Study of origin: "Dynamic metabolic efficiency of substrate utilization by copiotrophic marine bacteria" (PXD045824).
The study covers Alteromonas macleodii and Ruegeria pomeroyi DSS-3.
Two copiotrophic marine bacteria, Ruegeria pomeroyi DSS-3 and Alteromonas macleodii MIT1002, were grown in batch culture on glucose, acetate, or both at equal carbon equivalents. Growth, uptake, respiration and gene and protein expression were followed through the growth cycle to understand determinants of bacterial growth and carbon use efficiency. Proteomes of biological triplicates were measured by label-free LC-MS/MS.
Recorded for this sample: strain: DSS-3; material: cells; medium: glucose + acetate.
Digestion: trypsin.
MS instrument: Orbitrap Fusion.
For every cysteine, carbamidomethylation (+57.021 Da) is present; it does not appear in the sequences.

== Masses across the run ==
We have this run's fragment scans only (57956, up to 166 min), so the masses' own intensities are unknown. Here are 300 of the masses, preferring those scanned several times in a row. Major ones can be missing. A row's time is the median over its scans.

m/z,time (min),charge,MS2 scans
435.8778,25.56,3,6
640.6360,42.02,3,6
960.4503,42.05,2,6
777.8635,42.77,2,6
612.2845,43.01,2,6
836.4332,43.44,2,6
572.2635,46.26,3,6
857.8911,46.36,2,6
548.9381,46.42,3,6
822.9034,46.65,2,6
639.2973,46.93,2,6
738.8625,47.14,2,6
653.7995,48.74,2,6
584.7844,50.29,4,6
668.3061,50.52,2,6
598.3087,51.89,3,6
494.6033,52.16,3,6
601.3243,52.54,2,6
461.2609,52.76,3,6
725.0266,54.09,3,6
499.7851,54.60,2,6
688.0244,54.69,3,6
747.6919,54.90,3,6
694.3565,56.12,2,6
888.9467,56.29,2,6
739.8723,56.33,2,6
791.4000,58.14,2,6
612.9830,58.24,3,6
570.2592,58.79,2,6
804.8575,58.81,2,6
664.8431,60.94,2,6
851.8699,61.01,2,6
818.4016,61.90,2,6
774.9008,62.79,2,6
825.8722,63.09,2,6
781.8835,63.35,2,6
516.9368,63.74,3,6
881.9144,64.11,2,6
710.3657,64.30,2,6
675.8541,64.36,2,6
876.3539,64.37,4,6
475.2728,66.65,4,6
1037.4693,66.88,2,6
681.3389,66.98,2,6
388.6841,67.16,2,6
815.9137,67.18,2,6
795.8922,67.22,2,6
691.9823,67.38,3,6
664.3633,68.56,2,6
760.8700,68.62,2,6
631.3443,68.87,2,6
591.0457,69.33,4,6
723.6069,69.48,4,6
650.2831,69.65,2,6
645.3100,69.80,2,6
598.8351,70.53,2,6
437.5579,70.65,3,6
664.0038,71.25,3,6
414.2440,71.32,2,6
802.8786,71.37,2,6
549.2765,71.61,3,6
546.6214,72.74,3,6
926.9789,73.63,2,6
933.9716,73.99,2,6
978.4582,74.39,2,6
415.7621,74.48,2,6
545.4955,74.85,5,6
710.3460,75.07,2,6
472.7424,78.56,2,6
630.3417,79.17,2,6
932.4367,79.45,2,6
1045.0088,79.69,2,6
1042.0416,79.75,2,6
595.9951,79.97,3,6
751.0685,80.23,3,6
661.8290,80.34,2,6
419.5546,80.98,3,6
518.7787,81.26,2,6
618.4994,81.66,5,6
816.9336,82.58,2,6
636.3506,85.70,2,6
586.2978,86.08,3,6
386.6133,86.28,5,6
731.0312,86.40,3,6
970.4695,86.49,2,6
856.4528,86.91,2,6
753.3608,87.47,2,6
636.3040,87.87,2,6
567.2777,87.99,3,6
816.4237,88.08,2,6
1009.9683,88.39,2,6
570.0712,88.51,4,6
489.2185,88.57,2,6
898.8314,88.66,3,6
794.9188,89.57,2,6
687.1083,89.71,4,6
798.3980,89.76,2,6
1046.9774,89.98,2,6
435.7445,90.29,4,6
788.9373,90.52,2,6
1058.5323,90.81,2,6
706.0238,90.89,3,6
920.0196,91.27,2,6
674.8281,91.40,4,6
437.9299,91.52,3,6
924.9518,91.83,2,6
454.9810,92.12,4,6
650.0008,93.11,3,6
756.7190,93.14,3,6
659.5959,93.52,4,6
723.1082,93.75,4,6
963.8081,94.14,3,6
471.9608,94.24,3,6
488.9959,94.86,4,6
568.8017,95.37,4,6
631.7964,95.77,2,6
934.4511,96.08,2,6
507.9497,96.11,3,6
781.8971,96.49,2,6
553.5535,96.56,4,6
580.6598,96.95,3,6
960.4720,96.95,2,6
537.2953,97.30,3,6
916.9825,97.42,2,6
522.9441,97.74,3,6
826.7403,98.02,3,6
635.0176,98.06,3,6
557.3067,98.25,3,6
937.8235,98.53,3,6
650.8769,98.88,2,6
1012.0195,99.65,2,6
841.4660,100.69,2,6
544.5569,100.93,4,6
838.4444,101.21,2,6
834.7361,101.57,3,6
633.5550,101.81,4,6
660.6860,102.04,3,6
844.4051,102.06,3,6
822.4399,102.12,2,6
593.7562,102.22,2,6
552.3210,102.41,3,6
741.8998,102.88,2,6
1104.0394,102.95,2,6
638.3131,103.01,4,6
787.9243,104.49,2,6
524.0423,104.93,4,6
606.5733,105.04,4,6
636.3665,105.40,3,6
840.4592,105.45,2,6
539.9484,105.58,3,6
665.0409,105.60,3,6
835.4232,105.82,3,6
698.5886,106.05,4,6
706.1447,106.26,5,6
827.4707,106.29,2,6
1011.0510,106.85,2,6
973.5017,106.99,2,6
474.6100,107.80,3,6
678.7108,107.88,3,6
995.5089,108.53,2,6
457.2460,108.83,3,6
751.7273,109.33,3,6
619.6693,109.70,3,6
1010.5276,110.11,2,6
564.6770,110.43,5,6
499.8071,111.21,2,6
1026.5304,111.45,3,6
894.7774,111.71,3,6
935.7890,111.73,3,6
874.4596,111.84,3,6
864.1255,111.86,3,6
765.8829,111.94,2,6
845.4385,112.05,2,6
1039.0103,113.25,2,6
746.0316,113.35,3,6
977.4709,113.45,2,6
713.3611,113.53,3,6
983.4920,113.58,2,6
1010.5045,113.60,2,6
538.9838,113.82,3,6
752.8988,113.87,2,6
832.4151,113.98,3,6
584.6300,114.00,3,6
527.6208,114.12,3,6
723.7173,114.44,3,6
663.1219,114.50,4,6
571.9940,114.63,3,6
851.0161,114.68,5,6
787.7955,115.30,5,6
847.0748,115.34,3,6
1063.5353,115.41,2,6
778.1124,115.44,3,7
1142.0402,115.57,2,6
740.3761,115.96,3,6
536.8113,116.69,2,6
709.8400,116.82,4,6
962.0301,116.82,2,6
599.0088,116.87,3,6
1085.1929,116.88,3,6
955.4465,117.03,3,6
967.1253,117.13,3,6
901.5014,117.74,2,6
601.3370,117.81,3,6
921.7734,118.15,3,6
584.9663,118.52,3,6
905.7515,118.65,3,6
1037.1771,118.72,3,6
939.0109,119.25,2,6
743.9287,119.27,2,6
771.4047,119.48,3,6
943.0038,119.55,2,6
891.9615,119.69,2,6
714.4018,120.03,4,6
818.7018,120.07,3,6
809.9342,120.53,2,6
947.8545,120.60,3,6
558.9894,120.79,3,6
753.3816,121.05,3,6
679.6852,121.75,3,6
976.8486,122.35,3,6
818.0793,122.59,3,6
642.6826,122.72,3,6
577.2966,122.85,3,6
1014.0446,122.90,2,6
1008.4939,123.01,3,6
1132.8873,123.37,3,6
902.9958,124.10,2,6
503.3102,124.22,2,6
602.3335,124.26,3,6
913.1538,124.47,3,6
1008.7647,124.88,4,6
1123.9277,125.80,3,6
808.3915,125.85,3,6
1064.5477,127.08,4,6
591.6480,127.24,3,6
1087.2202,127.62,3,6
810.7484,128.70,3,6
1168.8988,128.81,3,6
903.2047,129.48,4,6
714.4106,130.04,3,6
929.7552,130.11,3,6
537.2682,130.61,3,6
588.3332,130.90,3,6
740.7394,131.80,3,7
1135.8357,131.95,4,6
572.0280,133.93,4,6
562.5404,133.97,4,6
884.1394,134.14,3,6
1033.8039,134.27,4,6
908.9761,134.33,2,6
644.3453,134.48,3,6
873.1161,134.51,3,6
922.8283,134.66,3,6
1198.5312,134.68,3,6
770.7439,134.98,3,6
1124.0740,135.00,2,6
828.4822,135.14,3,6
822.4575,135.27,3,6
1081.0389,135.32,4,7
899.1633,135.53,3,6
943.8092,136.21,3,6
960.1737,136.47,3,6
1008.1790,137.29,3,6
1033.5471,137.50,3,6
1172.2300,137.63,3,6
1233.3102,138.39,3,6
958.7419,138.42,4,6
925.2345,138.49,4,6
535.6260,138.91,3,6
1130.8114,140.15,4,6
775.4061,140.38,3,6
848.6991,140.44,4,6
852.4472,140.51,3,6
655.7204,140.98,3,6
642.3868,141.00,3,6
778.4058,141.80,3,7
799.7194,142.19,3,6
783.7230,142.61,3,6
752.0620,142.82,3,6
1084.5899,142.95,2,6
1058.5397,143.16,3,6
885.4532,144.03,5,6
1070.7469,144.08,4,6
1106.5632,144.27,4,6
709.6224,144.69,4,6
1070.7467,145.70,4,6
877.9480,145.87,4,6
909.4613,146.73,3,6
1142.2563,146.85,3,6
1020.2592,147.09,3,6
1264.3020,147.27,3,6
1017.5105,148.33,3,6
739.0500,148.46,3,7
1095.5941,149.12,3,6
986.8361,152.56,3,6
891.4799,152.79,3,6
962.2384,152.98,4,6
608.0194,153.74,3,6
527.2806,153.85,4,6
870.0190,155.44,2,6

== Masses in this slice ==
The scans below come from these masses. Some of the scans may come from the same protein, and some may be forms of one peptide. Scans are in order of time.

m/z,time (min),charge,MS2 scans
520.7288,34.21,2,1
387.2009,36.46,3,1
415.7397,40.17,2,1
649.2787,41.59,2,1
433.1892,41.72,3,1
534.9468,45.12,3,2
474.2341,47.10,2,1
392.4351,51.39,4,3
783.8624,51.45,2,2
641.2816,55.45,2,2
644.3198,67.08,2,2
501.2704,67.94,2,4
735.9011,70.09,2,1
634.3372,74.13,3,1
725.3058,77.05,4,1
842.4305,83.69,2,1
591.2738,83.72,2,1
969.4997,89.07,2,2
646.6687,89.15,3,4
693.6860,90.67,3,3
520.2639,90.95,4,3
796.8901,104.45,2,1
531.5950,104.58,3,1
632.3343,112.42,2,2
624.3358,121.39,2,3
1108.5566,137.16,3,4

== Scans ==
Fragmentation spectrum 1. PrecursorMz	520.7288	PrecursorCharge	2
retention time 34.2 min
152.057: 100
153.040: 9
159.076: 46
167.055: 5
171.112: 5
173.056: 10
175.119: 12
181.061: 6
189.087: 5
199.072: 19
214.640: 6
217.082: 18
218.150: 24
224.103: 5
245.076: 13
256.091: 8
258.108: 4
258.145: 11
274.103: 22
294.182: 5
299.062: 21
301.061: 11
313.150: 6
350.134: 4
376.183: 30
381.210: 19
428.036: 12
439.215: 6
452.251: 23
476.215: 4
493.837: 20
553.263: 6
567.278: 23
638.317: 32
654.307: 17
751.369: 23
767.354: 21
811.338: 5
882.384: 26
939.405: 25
Matches:
  TGDEADAYAK [confident, 99%]
Fragment assignments:
159.076 b2
638.317 y6
882.384 y8
939.405 y9
218.150 y2
452.251 y4
567.278 y5
274.103 b3
767.354 y7
381.210 y3
217.082 internal DE-CO
245.076 internal DE
173.056 internal GD
256.091 b3-H2O
258.108 internal ADA
350.134 internal DAY

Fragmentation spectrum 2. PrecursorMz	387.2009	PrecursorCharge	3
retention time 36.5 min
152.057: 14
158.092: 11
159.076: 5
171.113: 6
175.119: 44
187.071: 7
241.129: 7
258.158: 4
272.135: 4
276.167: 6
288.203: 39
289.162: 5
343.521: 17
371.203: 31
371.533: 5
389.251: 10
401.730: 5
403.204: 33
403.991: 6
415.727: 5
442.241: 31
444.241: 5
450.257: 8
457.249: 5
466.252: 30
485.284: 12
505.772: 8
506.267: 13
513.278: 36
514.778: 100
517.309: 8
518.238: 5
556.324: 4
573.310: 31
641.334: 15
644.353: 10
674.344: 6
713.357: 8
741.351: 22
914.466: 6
Matches:
  MPTREQEIR [confident, 99%]
Fragment assignments:
514.778 y8^2
175.119 y1
288.203 y2
466.252 y7^2
741.351 internal PTREQE
343.521 y8^3
506.267 y8-NH3^2
158.092 y1-NH3
505.772 y8-H2O^2
674.344 y5
914.466 y7-NH3
415.727 y6^2
457.249 y7-H2O^2
258.158 internal TR
Probably co-isolated: RVDAAAGLNNR [z=3] - y2 289.162, b3 371.203, y3 403.204, b4 442.241, b5 513.278, y5 573.310, b7 641.334

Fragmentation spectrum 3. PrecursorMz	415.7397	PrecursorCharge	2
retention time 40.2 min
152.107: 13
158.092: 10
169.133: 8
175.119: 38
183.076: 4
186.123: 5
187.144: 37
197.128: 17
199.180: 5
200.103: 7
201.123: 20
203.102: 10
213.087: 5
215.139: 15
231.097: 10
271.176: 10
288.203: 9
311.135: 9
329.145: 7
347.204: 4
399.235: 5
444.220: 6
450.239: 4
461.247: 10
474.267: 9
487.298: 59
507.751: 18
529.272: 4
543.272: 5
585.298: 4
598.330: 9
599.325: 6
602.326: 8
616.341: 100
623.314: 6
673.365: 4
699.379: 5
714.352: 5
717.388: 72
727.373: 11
Matches:
  LTEAQIR [confident, 99%]
Fragment assignments:
616.341 y5
717.388 y6
487.298 y4
175.119 y1
187.144 a2
197.128 b2-H2O
215.139 b2
231.097 internal TE
271.176 y2-NH3
203.102 internal TE-CO
158.092 y1-NH3
598.330 y5-H2O
288.203 y2
311.135 internal EAQ-H2O
200.103 internal AQ
329.145 internal EAQ
399.235 y3-NH3
699.379 y6-H2O
213.087 internal TE-H2O
543.272 b5

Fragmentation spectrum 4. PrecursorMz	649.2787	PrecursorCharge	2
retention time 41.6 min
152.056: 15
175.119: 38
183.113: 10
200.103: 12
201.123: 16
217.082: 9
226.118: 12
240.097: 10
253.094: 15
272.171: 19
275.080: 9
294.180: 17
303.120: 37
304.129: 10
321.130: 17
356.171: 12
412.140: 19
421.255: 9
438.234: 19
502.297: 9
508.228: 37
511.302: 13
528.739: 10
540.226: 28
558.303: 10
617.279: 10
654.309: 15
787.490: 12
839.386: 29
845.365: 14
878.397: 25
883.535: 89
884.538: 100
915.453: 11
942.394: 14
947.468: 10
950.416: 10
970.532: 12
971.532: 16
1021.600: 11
Matches:
  FAHDEEM[Oxidation]QFK [fairly confident, 90%]
Fragment assignments:
508.228 y8-CH4SO^2
540.226 y8^2
294.180 y2
942.394 y7
356.171 b3
617.279 p-CH4SO^2

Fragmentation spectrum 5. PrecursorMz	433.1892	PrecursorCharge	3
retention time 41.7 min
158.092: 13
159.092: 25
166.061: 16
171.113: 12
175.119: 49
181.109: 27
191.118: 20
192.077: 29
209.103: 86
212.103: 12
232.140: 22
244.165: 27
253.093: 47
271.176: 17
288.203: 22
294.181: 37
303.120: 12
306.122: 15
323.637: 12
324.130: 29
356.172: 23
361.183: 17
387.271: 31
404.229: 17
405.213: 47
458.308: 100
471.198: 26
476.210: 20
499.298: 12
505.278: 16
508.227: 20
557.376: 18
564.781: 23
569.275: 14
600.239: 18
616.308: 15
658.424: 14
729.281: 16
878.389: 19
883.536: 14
Matches:
  FAHDEEM[Oxidation]QFK [confident, 99%]
Fragment assignments:
405.213 y3-NH3
294.181 y2
471.198 b4
356.172 b3
191.118 a2
878.389 y7-CH4SO
600.239 b5
404.229 y3-H2O
729.281 b6
505.278 y4-CH4SO
569.275 y4
Probably co-isolated: NCHPQTVAVIR [z=3] - y1 175.119, y2 288.203, y3 387.271, y4 458.308, y5 557.376, y6 658.424, y8 883.536

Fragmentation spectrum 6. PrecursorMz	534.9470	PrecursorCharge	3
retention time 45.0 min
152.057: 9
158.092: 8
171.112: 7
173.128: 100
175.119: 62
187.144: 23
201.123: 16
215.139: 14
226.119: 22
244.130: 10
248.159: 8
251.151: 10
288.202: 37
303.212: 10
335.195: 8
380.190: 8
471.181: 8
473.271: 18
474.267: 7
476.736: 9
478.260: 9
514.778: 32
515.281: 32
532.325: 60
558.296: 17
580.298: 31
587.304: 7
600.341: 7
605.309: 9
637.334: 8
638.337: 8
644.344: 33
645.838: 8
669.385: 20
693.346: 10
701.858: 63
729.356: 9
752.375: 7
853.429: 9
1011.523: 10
Compared with scan 2, this peptide measures about 443.24 Da heavier. Recurring here: that scan's y1, y2 and y8^2.
Matches:
  SIDKMPTREQEIR [confident, 99%]
Fragment assignments:
173.128 a2
701.858 y11^2
175.119 y1
288.202 y2
644.344 y10^2
515.281 y8^2+i
514.778 y8^2
580.298 y9^2
201.123 b2
693.346 y11-NH3^2
244.130 internal DK
1011.523 y8-NH3
158.092 y1-NH3

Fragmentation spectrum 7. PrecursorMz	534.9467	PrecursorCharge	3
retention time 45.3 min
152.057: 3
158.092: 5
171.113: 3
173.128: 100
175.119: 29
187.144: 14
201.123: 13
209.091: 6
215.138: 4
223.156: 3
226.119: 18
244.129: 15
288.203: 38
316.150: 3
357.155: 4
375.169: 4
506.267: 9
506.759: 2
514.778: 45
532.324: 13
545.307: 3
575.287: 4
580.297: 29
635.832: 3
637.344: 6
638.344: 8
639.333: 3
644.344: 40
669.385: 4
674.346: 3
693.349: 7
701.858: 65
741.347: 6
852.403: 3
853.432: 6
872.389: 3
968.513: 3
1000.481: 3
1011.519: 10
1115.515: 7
The same precursor as scan 6 and at about the same time. Shared peaks include scan 6's b2, y1, y2, y8^2, y9^2, y10^2 and y11^2.
Matches:
  SIDKMPTREQEIR [confident, 99%]
Fragment assignments:
173.128 a2
701.858 y11^2
514.778 y8^2
644.344 y10^2
288.203 y2
580.297 y9^2
175.119 y1
244.129 internal DK
201.123 b2
1011.519 y8-NH3
506.267 y8-NH3^2
693.349 y11-NH3^2
741.347 internal PTREQE
158.092 y1-NH3
375.169 internal DKM
575.287 b5
674.346 y5
316.150 b3
545.307 y4
635.832 y10-NH3^2

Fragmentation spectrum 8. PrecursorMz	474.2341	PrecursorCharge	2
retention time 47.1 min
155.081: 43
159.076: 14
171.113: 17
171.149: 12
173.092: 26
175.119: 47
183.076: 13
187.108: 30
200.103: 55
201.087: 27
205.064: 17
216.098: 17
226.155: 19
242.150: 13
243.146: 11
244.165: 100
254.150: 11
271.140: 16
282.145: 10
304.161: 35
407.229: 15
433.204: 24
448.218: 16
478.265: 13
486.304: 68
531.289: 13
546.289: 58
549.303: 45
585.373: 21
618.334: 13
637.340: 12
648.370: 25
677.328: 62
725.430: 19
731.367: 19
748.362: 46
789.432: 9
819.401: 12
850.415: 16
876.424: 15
Matches:
  AGAAMLEER [confident, 99%]
Fragment assignments:
677.328 y5
546.289 y4
200.103 b3
175.119 y1
748.362 y6
304.161 y2
433.204 y3
271.140 b4
876.424 y8
819.401 y7
243.146 a4
Probably co-isolated: EAVVAAYPK [z=2] - b2 201.087, y2 244.165, y3 407.229, y4 478.265, y5 549.303, y6 648.370

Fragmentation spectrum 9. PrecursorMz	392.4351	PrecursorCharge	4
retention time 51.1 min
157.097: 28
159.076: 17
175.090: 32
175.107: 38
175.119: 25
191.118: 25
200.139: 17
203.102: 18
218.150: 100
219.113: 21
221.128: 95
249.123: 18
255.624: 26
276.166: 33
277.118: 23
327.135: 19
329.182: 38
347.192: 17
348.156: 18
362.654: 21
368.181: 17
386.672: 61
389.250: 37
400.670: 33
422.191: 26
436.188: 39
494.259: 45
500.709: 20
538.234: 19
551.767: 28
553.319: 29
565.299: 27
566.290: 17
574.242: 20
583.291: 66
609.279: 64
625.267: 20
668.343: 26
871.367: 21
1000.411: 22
Matches:
  TTFDDREHAFEAK [confident, 99%]
Fragment assignments:
218.150 y2
609.279 y10^2
494.259 y4
175.107 a2
329.182 y3-H2O
551.767 y9^2
565.299 y5
538.234 internal DREH
203.102 b2
348.156 internal AFE
200.139 y2-H2O
347.192 y3
368.181 y9^3

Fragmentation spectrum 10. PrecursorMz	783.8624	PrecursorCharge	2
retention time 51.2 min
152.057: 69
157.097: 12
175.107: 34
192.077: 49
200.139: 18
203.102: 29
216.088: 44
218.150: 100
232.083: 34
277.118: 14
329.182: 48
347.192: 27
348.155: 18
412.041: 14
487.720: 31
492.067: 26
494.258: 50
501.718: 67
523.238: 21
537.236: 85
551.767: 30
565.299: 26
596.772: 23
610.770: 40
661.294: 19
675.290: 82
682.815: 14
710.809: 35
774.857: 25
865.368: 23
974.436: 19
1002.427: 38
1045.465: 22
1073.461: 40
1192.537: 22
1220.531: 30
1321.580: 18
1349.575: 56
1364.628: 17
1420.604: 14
The same neutral mass as scan 9, in a different charge state and at about the same time. Shared peaks include that scan's b2, y2, y3, y4, y5 and y9^2.
Matches:
  TTFDDREHAFEAK [confident, 99%]
Fragment assignments:
218.150 y2
537.236 b9^2
675.290 b11^2
501.718 b8^2
1349.575 b11
494.258 y4
329.182 y3-H2O
610.770 b10^2
1073.461 b9
1002.427 b8
710.809 b12^2
175.107 a2
1220.531 b10
551.767 y9^2
203.102 b2
347.192 y3
565.299 y5
774.857 p-H2O^2
865.368 b7
1045.465 a9
1192.537 a10
974.436 a8
1321.580 a11
348.155 internal AFE
200.139 y2-H2O
1364.628 y11
682.815 y11^2
277.118 internal FE
1420.604 b12

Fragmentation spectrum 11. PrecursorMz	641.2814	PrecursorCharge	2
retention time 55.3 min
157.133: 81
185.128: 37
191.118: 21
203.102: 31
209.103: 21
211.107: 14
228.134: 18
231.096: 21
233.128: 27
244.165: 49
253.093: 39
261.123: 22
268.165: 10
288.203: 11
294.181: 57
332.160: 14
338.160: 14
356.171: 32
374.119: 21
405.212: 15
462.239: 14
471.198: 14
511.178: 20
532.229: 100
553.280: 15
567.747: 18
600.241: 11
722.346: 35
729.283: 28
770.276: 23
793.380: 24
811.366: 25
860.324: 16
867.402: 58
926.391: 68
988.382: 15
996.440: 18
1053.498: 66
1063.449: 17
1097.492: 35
Relative to scan 4, this peptide measures about 15.99 Da lighter. Shared peaks include scan 4's b3 and y2. Shifted by that mass, divided by the ion's charge: scan 4's y7 to 926.391, y8^2 to 532.229.
Matches:
  FAHDEEMQFK [confident, 99%]
Fragment assignments:
532.229 y8^2
926.391 y7
294.181 y2
356.171 b3
729.283 b6
811.366 y6
191.118 a2
374.119 internal DEE
511.178 internal HDEE
567.747 y9^2
1063.449 y8
860.324 b7
405.212 y3-NH3
553.280 y4
988.382 b8
471.198 b4
338.160 b3-H2O
600.241 b5
Probably co-isolated: AITEGGYQSMPK [z=2] - b2 185.128, y2 244.165, y4 462.239, y8 867.402, y9 996.440, y10 1097.492

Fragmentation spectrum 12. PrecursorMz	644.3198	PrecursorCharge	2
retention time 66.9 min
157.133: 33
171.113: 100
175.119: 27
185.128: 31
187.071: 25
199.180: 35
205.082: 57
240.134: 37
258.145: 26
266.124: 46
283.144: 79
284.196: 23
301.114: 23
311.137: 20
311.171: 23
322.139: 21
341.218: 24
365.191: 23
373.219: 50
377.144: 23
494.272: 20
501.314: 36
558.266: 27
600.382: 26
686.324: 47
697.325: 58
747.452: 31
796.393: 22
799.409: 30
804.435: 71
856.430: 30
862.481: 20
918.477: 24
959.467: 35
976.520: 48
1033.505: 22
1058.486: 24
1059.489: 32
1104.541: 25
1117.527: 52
Matches:
  AVSAYVHQLGGGE [confident, 99%]
Fragment assignments:
171.113 b2
697.325 y7
205.082 y2
1117.527 y11
240.134 b3-H2O
856.430 b8
258.145 b3
187.071 y2-H2O
311.171 b4-H2O
365.191 internal VHQ
301.114 y4-H2O
796.393 y8
322.139 internal SAY

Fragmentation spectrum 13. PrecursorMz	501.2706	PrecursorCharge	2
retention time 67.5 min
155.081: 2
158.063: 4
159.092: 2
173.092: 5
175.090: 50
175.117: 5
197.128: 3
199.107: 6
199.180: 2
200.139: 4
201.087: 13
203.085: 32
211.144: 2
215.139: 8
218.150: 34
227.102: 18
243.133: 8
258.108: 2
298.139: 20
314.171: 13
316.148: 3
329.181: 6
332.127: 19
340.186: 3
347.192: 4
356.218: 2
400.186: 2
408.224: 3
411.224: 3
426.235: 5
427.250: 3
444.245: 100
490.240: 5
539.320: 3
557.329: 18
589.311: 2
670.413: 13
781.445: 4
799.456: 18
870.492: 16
Matches:
  MAELLPEAK [confident, 99%]
Fragment assignments:
444.245 y4
175.090 a2
218.150 y2
203.085 b2
298.139 internal PEA
332.127 b3
227.102 internal PE
557.329 y5
799.456 y7
870.492 y8
201.087 internal AE
314.171 internal AEL
670.413 y6
215.139 internal EL-CO
243.133 internal EL
199.107 internal PE-CO
329.181 y3-H2O
426.235 y4-H2O
173.092 internal AE-CO
781.445 y7-H2O
347.192 y3
200.139 y2-H2O
340.186 internal LPE
411.224 internal LPEA
539.320 y5-H2O
211.144 internal LP
356.218 internal ELL

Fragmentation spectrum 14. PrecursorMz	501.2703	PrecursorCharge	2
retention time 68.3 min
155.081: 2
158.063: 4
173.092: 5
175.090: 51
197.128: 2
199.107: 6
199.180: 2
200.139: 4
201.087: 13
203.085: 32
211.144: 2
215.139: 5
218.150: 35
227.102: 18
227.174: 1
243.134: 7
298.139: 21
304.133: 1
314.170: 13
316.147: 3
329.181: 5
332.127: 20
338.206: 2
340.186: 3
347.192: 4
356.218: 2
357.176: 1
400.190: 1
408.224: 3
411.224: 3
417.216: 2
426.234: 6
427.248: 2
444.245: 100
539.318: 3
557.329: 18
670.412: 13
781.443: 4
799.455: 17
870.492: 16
Same precursor as scan 13. Recurring here: that scan's b3, y2, y3, y4, y5, y6, y7 and y8.
Matches:
  MAELLPEAK [confident, 99%]
Fragment assignments:
444.245 y4
175.090 a2
218.150 y2
203.085 b2
298.139 internal PEA
332.127 b3
557.329 y5
227.102 internal PE
799.455 y7
870.492 y8
314.170 internal AEL
201.087 internal AE
670.412 y6
243.134 internal EL
199.107 internal PE-CO
426.234 y4-H2O
329.181 y3-H2O
215.139 internal EL-CO
173.092 internal AE-CO
781.443 y7-H2O
347.192 y3
200.139 y2-H2O
340.186 internal LPE
411.224 internal LPEA
539.318 y5-H2O
356.218 internal ELL
211.144 internal LP
199.180 internal LL-CO
338.206 internal ELL-H2O
304.133 a3
227.174 internal LL

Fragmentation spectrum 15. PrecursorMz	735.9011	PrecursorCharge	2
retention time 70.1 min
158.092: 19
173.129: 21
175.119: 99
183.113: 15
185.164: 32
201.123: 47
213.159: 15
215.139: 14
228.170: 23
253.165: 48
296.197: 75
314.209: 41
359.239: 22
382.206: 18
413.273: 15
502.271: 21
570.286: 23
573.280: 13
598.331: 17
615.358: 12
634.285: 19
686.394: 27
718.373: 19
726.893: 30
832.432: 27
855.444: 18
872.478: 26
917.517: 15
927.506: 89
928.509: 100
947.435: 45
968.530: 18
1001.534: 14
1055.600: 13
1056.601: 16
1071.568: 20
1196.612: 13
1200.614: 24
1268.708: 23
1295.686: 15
Matches:
  LREAQWALGNGVR as its M+1 isotope [fairly confident, 90%]
Fragment assignments:
175.119 y1
253.165 b2-NH3
726.893 p-NH3^2
686.394 y7
872.478 y8
1200.614 y11
502.271 y5
1071.568 y10
158.092 y1-NH3
968.530 b8
382.206 b3-NH3
855.444 b7
598.331 b5
1295.686 b12
1196.612 b11
615.358 y6

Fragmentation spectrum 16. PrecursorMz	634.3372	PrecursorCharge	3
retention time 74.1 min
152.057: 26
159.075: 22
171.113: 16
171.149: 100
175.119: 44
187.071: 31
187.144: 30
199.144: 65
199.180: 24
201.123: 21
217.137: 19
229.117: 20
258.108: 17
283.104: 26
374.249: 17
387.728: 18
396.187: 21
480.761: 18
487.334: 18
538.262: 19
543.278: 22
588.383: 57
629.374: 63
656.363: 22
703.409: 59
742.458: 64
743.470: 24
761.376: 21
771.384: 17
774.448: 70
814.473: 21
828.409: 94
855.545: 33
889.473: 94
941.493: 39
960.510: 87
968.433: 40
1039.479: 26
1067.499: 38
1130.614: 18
Matches:
  KVEADLDGLADADTIRAK [confident, 99%]
Fragment assignments:
889.473 y8
828.409 b8
960.510 y9
774.448 y7
703.409 y6
588.383 y5
941.493 b9
187.071 internal AD
159.075 internal AD-CO
543.278 b5
656.363 b6
201.123 y2-NH3
229.117 internal VE
387.728 y7^2
1130.614 y11
480.761 y9^2
487.334 y4
374.249 y3
771.384 b7
258.108 internal ADA
171.113 internal GL

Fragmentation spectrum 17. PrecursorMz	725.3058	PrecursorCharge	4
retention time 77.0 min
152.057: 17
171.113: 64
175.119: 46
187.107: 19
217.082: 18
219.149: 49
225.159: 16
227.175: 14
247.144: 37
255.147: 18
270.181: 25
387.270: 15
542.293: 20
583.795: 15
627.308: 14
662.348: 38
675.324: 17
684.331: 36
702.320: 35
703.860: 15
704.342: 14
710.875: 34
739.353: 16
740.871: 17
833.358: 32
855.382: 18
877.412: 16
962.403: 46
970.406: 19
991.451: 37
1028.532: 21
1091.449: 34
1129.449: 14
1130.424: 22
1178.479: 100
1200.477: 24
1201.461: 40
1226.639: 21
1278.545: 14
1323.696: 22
Matches: no confident match

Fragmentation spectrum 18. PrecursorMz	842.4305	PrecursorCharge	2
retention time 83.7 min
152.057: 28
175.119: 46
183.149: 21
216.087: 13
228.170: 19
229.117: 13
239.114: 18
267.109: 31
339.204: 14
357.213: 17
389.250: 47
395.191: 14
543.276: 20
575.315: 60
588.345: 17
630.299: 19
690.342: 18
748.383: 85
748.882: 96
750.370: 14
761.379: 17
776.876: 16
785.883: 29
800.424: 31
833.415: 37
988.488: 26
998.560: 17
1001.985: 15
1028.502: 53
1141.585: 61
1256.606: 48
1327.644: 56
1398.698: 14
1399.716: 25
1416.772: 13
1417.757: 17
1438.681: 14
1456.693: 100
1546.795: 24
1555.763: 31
Matches:
  KVEADLD[Dehydrated]GLADADTIR [fairly confident, 85%]
  something else [doubtful, 15%]
Fragment assignments:
1456.693 y14
1141.585 y11
575.315 y5
1327.644 y13
1028.502 y10
1256.606 y12
389.250 y3
175.119 y1
1555.763 y15
543.276 b5
228.170 b2
690.342 y6
357.213 b3
761.379 y7
339.204 b3-H2O
1438.681 y14-H2O
229.117 internal VE

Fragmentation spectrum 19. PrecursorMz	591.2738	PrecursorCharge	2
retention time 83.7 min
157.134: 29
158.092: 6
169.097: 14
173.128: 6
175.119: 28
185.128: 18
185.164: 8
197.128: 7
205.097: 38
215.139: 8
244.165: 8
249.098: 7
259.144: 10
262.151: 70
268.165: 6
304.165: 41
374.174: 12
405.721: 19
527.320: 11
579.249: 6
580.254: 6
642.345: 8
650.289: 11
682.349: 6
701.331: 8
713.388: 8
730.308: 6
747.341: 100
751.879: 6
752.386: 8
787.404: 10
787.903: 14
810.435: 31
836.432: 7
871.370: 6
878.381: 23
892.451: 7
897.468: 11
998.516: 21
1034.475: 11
Matches:
  FGVMPAW[Oxidation]DSR [confident, 99%]
Fragment assignments:
747.341 y6
262.151 y2
304.165 b3
205.097 b2
175.119 y1
878.381 y7
169.097 internal PA
374.174 y6^2
650.289 y5
1034.475 y9
158.092 y1-NH3
579.249 y4
730.308 y6-NH3

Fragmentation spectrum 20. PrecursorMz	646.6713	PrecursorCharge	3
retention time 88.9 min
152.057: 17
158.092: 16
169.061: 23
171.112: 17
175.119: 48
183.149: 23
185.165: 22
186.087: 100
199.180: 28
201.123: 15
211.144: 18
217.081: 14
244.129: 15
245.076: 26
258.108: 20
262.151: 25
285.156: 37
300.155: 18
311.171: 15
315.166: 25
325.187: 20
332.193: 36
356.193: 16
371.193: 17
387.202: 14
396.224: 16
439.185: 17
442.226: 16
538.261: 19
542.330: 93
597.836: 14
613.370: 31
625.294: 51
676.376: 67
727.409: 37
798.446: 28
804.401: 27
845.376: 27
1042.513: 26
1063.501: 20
Matches:
  ANVAADIAAVDEANAPINAK [fairly confident, 90%]
Fragment assignments:
186.087 b2
542.330 y5
285.156 b3
727.409 y7
332.193 y3
613.370 y6
798.446 y8
1042.513 y10
245.076 internal DE
315.166 y3-NH3
169.061 b2-NH3
183.149 internal PI-CO
325.187 internal PIN
258.108 internal AAD
211.144 internal PI
300.155 internal ADI
371.193 internal AADI
171.112 internal VA
158.092 a2
356.193 b4
396.224 internal NAPI
201.123 y2-NH3
217.081 internal DE-CO

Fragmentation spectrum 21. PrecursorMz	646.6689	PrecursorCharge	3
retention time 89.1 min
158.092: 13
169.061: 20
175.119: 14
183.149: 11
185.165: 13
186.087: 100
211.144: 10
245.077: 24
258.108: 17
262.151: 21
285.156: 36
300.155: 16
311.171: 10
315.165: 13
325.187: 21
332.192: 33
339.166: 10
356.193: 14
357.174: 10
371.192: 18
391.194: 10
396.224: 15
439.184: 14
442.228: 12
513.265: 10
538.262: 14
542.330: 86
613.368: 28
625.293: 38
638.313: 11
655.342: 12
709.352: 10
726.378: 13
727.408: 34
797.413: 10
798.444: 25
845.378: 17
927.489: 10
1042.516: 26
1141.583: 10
Same precursor as scan 20 and at about the same time. The peaks in common include that scan's b3, b4, y3, y5, y6, y7, y8 and y10.
Matches:
  ANVAADIAAVDEANAPINAK [confident, 99%]
Fragment assignments:
186.087 b2
542.330 y5
285.156 b3
727.408 y7
332.192 y3
613.368 y6
1042.516 y10
798.444 y8
245.077 internal DE
325.187 internal PIN
169.061 b2-NH3
371.192 internal AADI
258.108 internal AAD
300.155 internal ADI
396.224 internal NAPI
356.193 b4
315.165 y3-NH3
158.092 a2
726.378 b8
655.342 b7
183.149 internal PI-CO
638.313 b7-NH3
927.489 y9
357.174 internal VAAD
797.413 b9
709.352 b8-NH3
211.144 internal PI
339.166 b4-NH3
1141.583 y11

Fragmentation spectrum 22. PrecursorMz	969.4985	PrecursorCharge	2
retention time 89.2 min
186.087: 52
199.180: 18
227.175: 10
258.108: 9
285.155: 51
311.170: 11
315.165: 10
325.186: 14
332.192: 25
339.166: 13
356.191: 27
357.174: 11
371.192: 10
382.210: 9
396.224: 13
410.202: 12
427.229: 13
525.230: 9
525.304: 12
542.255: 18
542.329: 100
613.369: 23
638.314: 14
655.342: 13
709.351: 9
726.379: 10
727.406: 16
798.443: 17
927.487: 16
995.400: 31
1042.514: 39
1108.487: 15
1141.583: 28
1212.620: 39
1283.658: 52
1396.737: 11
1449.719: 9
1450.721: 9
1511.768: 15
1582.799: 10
The same neutral mass as scan 21, at another charge and at about the same time. The peaks in common include that scan's y3, y5, y6, y7, y8, y9, y10 and y11.
Matches:
  ANVAADIAAVDEANAPINAK [confident, 98%]
Fragment assignments:
542.329 y5
186.087 b2
1283.658 y13
285.155 b3
1042.514 y10
1212.620 y12
1141.583 y11
356.191 b4
332.192 y3
613.369 y6
542.255 b6
798.443 y8
727.406 y7
927.487 y9
1511.768 y15
638.314 b7-NH3
325.186 internal PIN
396.224 internal NAPI
339.166 b4-NH3
427.229 b5
655.342 b7
410.202 b5-NH3
525.304 y5-NH3
357.174 internal VAAD
1396.737 y14
371.192 internal AADI
1582.799 y16
726.379 b8
315.165 y3-NH3
709.351 b8-NH3
525.230 b6-NH3
258.108 internal AAD

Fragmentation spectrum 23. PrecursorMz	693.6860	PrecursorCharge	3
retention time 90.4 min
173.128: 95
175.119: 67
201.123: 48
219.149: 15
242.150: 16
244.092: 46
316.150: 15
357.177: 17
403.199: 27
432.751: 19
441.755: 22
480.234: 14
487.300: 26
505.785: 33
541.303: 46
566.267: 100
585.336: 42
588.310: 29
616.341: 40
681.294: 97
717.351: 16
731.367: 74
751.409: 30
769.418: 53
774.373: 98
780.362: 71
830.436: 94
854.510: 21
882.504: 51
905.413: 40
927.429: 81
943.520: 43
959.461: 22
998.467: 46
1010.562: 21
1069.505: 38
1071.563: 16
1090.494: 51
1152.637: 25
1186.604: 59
Matches:
  DNKKFEILGGAMGENALDR as its M+1 isotope [fairly confident, 90%]
Fragment assignments:
774.373 y7
175.119 y1
1090.494 y11
905.413 y8
588.310 y5
717.351 y6
Probably co-isolated: VTRVEPSLQAAFVDYGGNR [z=3] - b2 201.123, y5 566.267, b5 585.336, y6 681.294, b7 769.418, y7 780.362, b8 882.504, y8 927.429, y9 998.467, b9 1010.562, y10 1069.505, b11 1152.637

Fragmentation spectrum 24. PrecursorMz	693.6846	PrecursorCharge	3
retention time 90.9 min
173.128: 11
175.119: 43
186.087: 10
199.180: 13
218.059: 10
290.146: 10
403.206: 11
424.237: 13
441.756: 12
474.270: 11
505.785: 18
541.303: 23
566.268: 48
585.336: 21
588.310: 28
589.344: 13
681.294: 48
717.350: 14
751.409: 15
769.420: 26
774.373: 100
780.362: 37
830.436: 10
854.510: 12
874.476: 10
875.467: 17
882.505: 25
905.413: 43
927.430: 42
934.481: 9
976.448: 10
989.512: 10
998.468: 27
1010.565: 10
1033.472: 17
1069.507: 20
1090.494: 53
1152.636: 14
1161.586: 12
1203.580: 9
Matches:
  DNKKFEILGGAMGENALDR as its M+1 isotope [confident, 99%]
Fragment assignments:
774.373 y7
1090.494 y11
905.413 y8
175.119 y1
588.310 y5
1033.472 y10
875.467 b7
717.350 y6
474.270 y4
976.448 y9
290.146 y2
186.087 internal NA
1203.580 y12

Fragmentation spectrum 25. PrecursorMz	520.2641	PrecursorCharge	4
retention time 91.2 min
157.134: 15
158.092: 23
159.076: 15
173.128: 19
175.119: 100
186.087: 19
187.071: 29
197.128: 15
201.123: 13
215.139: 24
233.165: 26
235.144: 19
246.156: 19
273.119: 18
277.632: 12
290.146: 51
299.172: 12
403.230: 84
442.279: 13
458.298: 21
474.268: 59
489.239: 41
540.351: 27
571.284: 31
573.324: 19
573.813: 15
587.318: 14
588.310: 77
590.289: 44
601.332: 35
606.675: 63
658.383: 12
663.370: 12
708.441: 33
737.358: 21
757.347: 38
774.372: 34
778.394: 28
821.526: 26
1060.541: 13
Matches:
  DNKKFEILGGAMGENALDR [fairly confident, 90%]
Fragment assignments:
175.119 y1
403.230 y3
588.310 y5
474.268 y4
290.146 y2
757.347 y7-NH3
774.372 y7
571.284 y5-NH3
187.071 internal GE
158.092 y1-NH3
737.358 b14-NH3^2
186.087 internal NA
273.119 y2-NH3
159.076 internal GE-CO
587.318 b11^2
299.172 internal NAL
Probably co-isolated: KGALAVPALFTGGEAR [z=3] - y2 246.156, y5 489.239, b6 540.351, y6 590.289, b8 708.441, b9 821.526

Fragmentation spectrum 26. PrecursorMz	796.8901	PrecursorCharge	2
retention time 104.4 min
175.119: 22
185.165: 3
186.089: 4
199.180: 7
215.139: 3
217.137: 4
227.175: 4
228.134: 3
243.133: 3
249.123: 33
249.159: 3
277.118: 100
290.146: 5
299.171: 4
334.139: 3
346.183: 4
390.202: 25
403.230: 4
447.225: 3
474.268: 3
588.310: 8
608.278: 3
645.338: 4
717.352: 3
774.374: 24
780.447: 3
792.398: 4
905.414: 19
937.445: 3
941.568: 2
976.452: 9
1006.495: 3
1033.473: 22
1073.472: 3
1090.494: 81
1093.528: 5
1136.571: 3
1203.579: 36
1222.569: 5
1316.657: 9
Against scan 25, this peptide measures about 485.26 Da lighter. The peaks in common include scan 25's y1, y2, y3, y4, y5 and y7.
Matches:
  FEILGGAMGENALDR [confident, 99%]
Fragment assignments:
277.118 b2
1090.494 y11
1203.579 y12
249.123 a2
390.202 b3
774.374 y7
1033.473 y10
175.119 y1
905.414 y8
1316.657 y13
976.452 y9
588.310 y5
199.180 internal IL-CO
290.146 y2
227.175 internal IL
186.089 internal NA
299.171 internal NAL
403.230 y3
717.352 y6
228.134 internal LGG
243.133 internal EI
1073.472 y11-NH3
215.139 internal EI-CO
474.268 y4
Probably co-isolated: MLQESVDALFDNGR [z=2] - y3 346.183, y5 608.278, y7 792.398, y9 1006.495, y10 1093.528, y11 1222.569

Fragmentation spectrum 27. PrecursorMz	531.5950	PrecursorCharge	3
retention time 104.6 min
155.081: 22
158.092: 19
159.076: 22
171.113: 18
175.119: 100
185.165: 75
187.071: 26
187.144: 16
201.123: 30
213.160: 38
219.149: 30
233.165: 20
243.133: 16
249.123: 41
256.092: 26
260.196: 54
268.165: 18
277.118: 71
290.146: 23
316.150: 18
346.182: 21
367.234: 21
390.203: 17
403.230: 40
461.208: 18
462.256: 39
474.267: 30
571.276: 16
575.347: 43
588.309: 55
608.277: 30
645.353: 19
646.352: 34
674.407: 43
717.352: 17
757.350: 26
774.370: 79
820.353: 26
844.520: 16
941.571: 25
The same neutral mass as scan 26, at another charge and at about the same time. Shared peaks include scan 26's b3, y1, y2, y3, y4, y5, y6 and y7.
Matches:
  FEILGGAMGENALDR [confident, 99%]
Fragment assignments:
175.119 y1
774.370 y7
277.118 b2
588.309 y5
249.123 a2
403.230 y3
474.267 y4
187.071 internal GE
757.350 y7-NH3
290.146 y2
159.076 internal GE-CO
158.092 y1-NH3
171.113 internal LG
390.203 b3
717.352 y6
243.133 internal EI

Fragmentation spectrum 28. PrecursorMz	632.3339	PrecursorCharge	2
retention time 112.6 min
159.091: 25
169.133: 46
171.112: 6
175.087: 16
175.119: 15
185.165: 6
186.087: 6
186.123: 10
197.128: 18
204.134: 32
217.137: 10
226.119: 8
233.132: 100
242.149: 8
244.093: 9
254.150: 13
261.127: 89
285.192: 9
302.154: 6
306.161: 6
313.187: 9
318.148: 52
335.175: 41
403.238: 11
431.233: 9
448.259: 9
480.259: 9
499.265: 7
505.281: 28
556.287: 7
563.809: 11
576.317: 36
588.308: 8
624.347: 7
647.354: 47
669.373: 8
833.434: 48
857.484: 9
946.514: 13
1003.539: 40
Matches:
  M[Oxidation]LGLWAAGLMGK [confident, 99%]
Fragment assignments:
233.132 a2
261.127 b2
318.148 b3
833.434 y8
647.354 y7
335.175 y3
1003.539 y10
576.317 y6
204.134 y2
505.281 y5
159.091 W immonium
197.128 b2-CH4SO
254.150 b3-CH4SO
946.514 y9
403.238 a4
186.123 y2-H2O
448.259 y4
431.233 b4
313.187 internal AAGL
242.149 internal AGL
624.347 b6-CH4SO
302.154 internal GLM
171.112 internal LG

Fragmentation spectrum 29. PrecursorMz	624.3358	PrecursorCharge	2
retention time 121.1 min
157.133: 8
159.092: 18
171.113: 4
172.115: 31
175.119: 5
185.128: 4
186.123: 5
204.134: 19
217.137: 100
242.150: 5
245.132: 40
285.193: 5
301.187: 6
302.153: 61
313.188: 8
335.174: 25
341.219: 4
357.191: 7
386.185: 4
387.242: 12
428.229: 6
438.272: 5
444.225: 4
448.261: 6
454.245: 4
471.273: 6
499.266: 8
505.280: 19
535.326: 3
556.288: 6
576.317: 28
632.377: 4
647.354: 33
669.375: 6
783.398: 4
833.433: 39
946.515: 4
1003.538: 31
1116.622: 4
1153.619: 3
Relative to scan 28, this peptide measures about 16.00 Da lighter. The peaks in common include that scan's y3, y4, y5, y6, y7, y8, y9 and y10. Moved by the same mass: scan 28's b2 to 245.132, b3 to 302.153.
Matches:
  MLGLWAAGLMGK [confident, 99%]
Fragment assignments:
217.137 a2
302.153 b3
245.132 b2
833.433 y8
647.354 y7
1003.538 y10
576.317 y6
335.174 y3
204.134 y2
505.280 y5
159.092 W immonium
313.188 internal AAGL
357.191 internal GLW
448.261 y4
428.229 internal GLWA
242.150 internal AGL
186.123 y2-H2O
946.515 y9
1116.622 y11
171.113 internal LG
386.185 internal WAAG

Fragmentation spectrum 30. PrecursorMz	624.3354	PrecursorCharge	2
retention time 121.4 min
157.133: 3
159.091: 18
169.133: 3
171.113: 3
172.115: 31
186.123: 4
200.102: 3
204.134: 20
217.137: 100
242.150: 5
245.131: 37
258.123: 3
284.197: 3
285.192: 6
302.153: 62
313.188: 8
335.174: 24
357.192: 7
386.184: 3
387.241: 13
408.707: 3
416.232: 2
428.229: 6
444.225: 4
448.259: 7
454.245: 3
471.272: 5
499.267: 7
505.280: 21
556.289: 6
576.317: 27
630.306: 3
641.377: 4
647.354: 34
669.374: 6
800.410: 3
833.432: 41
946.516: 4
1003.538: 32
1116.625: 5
The same precursor as scan 29 and at about the same time. The peaks in common include that scan's y4, y5, y6, y7, y8, y9, y10 and y11.
Matches:
  MLGLWAAGLMGK [confident, 99%]
Fragment assignments:
217.137 a2
302.153 b3
833.432 y8
245.131 b2
647.354 y7
1003.538 y10
576.317 y6
335.174 y3
505.280 y5
204.134 y2
159.091 W immonium
313.188 internal AAGL
357.192 internal GLW
448.259 y4
428.229 internal GLWA
242.150 internal AGL
1116.625 y11
946.516 y9
186.123 y2-H2O
284.197 internal LGL
386.184 internal WAAG
171.113 internal LG
258.123 internal WA
800.410 b8
408.707 y8-NH3^2
200.102 internal AAG

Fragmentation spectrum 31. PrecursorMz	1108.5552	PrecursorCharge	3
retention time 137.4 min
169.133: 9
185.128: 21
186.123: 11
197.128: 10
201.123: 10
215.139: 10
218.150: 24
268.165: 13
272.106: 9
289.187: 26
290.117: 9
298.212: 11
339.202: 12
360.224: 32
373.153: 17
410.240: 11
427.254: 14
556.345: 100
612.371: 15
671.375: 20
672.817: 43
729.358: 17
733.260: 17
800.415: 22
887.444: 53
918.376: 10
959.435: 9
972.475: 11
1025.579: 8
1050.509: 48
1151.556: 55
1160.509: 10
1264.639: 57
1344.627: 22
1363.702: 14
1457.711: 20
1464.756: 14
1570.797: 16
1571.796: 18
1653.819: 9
Matches:
  IALEGKPCASMADLLTGMTVLTYSEDPVAAAK [confident, 99%]
Fragment assignments:
556.345 y6
1264.639 y12
1151.556 y11
887.444 y9
1050.509 y10
672.817 b13^2
360.224 y4
289.187 y3
218.150 y2
800.415 y8
1344.627 b13
185.128 b2
671.375 y7
1457.711 b14
1571.796 b15+i
729.358 b14^2
1570.797 b15
612.371 b6
1363.702 y13
427.254 b4
1464.756 y14
268.165 internal PVA
339.202 internal PVAA
972.475 b19-NH3^2
298.212 b3
410.240 internal PVAAA
186.123 internal GK
197.128 internal PV
215.139 internal LT
201.123 y2-NH3
290.117 internal ASM
1653.819 b16-H2O
169.133 internal PV-CO
272.106 internal ASM-H2O

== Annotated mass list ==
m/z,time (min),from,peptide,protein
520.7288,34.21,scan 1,TGDEADAYAK,Aldolase (Q5LS82)
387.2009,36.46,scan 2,MPTREQEIR,DUF4174 domain-containing protein (Q5LUF1)
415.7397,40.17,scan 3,LTEAQIR,ccoP-1
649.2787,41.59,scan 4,FAHDEEM[Oxidation]QFK,Aldolase (Q5LS82)
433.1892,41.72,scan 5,FAHDEEM[Oxidation]QFK,Aldolase (Q5LS82)
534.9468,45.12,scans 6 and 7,SIDKMPTREQEIR,DUF4174 domain-containing protein (Q5LUF1)
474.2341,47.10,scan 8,AGAAMLEER,DUF4174 domain-containing protein (Q5LUF1)
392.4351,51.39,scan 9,TTFDDREHAFEAK,Aldolase (Q5LS82)
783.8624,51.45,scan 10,TTFDDREHAFEAK,Aldolase (Q5LS82)
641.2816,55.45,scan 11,FAHDEEMQFK,Aldolase (Q5LS82)
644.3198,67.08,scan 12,AVSAYVHQLGGGE,ccoP-1
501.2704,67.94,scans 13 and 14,MAELLPEAK,Aldolase (Q5LS82)
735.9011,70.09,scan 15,LREAQWALGNGVR as its M+1 isotope,Aminotransferase family protein (Q5LTP3)
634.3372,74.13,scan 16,KVEADLDGLADADTIRAK,Aldolase (Q5LS82)
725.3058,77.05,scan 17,unknown,-
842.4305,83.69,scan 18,KVEADLD[Dehydrated]GLADADTIR,Aldolase (Q5LS82)
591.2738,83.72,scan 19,FGVMPAW[Oxidation]DSR,ccoP-1
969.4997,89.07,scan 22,ANVAADIAAVDEANAPINAK,ccoP-1
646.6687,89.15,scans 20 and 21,ANVAADIAAVDEANAPINAK,ccoP-1
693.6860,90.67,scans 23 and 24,DNKKFEILGGAMGENALDR as its M+1 isotope,rplJ
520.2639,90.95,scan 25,DNKKFEILGGAMGENALDR,rplJ
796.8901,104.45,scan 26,FEILGGAMGENALDR,rplJ
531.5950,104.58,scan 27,FEILGGAMGENALDR,rplJ
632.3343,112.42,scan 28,M[Oxidation]LGLWAAGLMGK,Aldolase (Q5LS82)
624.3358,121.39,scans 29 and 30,MLGLWAAGLMGK,Aldolase (Q5LS82)
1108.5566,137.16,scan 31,IALEGKPCASMADLLTGMTVLTYSEDPVAAAK,rplJ

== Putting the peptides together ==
- Scans 1, 4, 5, 9, 10, 11, 13, 14, 16, 18, 28, 29 and 30: 7 peptides of Aldolase (SPO1886, Q5LS82). These scans cover residues 2-24, 32-53 and 71-97 of its 105 residues.
- Scans 2, 6, 7 and 8: 3 peptides of DUF4174 domain-containing protein (SPO1103, Q5LUF1). These scans cover residues 116-124 and 176-188 of its 194 residues.
- Scans 3, 12, 19, 20, 21 and 22: 4 peptides of Cbb3-type cytochrome c oxidase subunit (ccoP-1, Q5LMP0). These scans cover residues 70-89 and 259-288 of its 288 residues.
- Scans 23, 24, 25, 26, 27 and 31: 3 peptides of Large ribosomal subunit protein uL10 (rplJ, Q5LMQ3). These scans cover residues 60-91 and 99-117 of its 172 residues.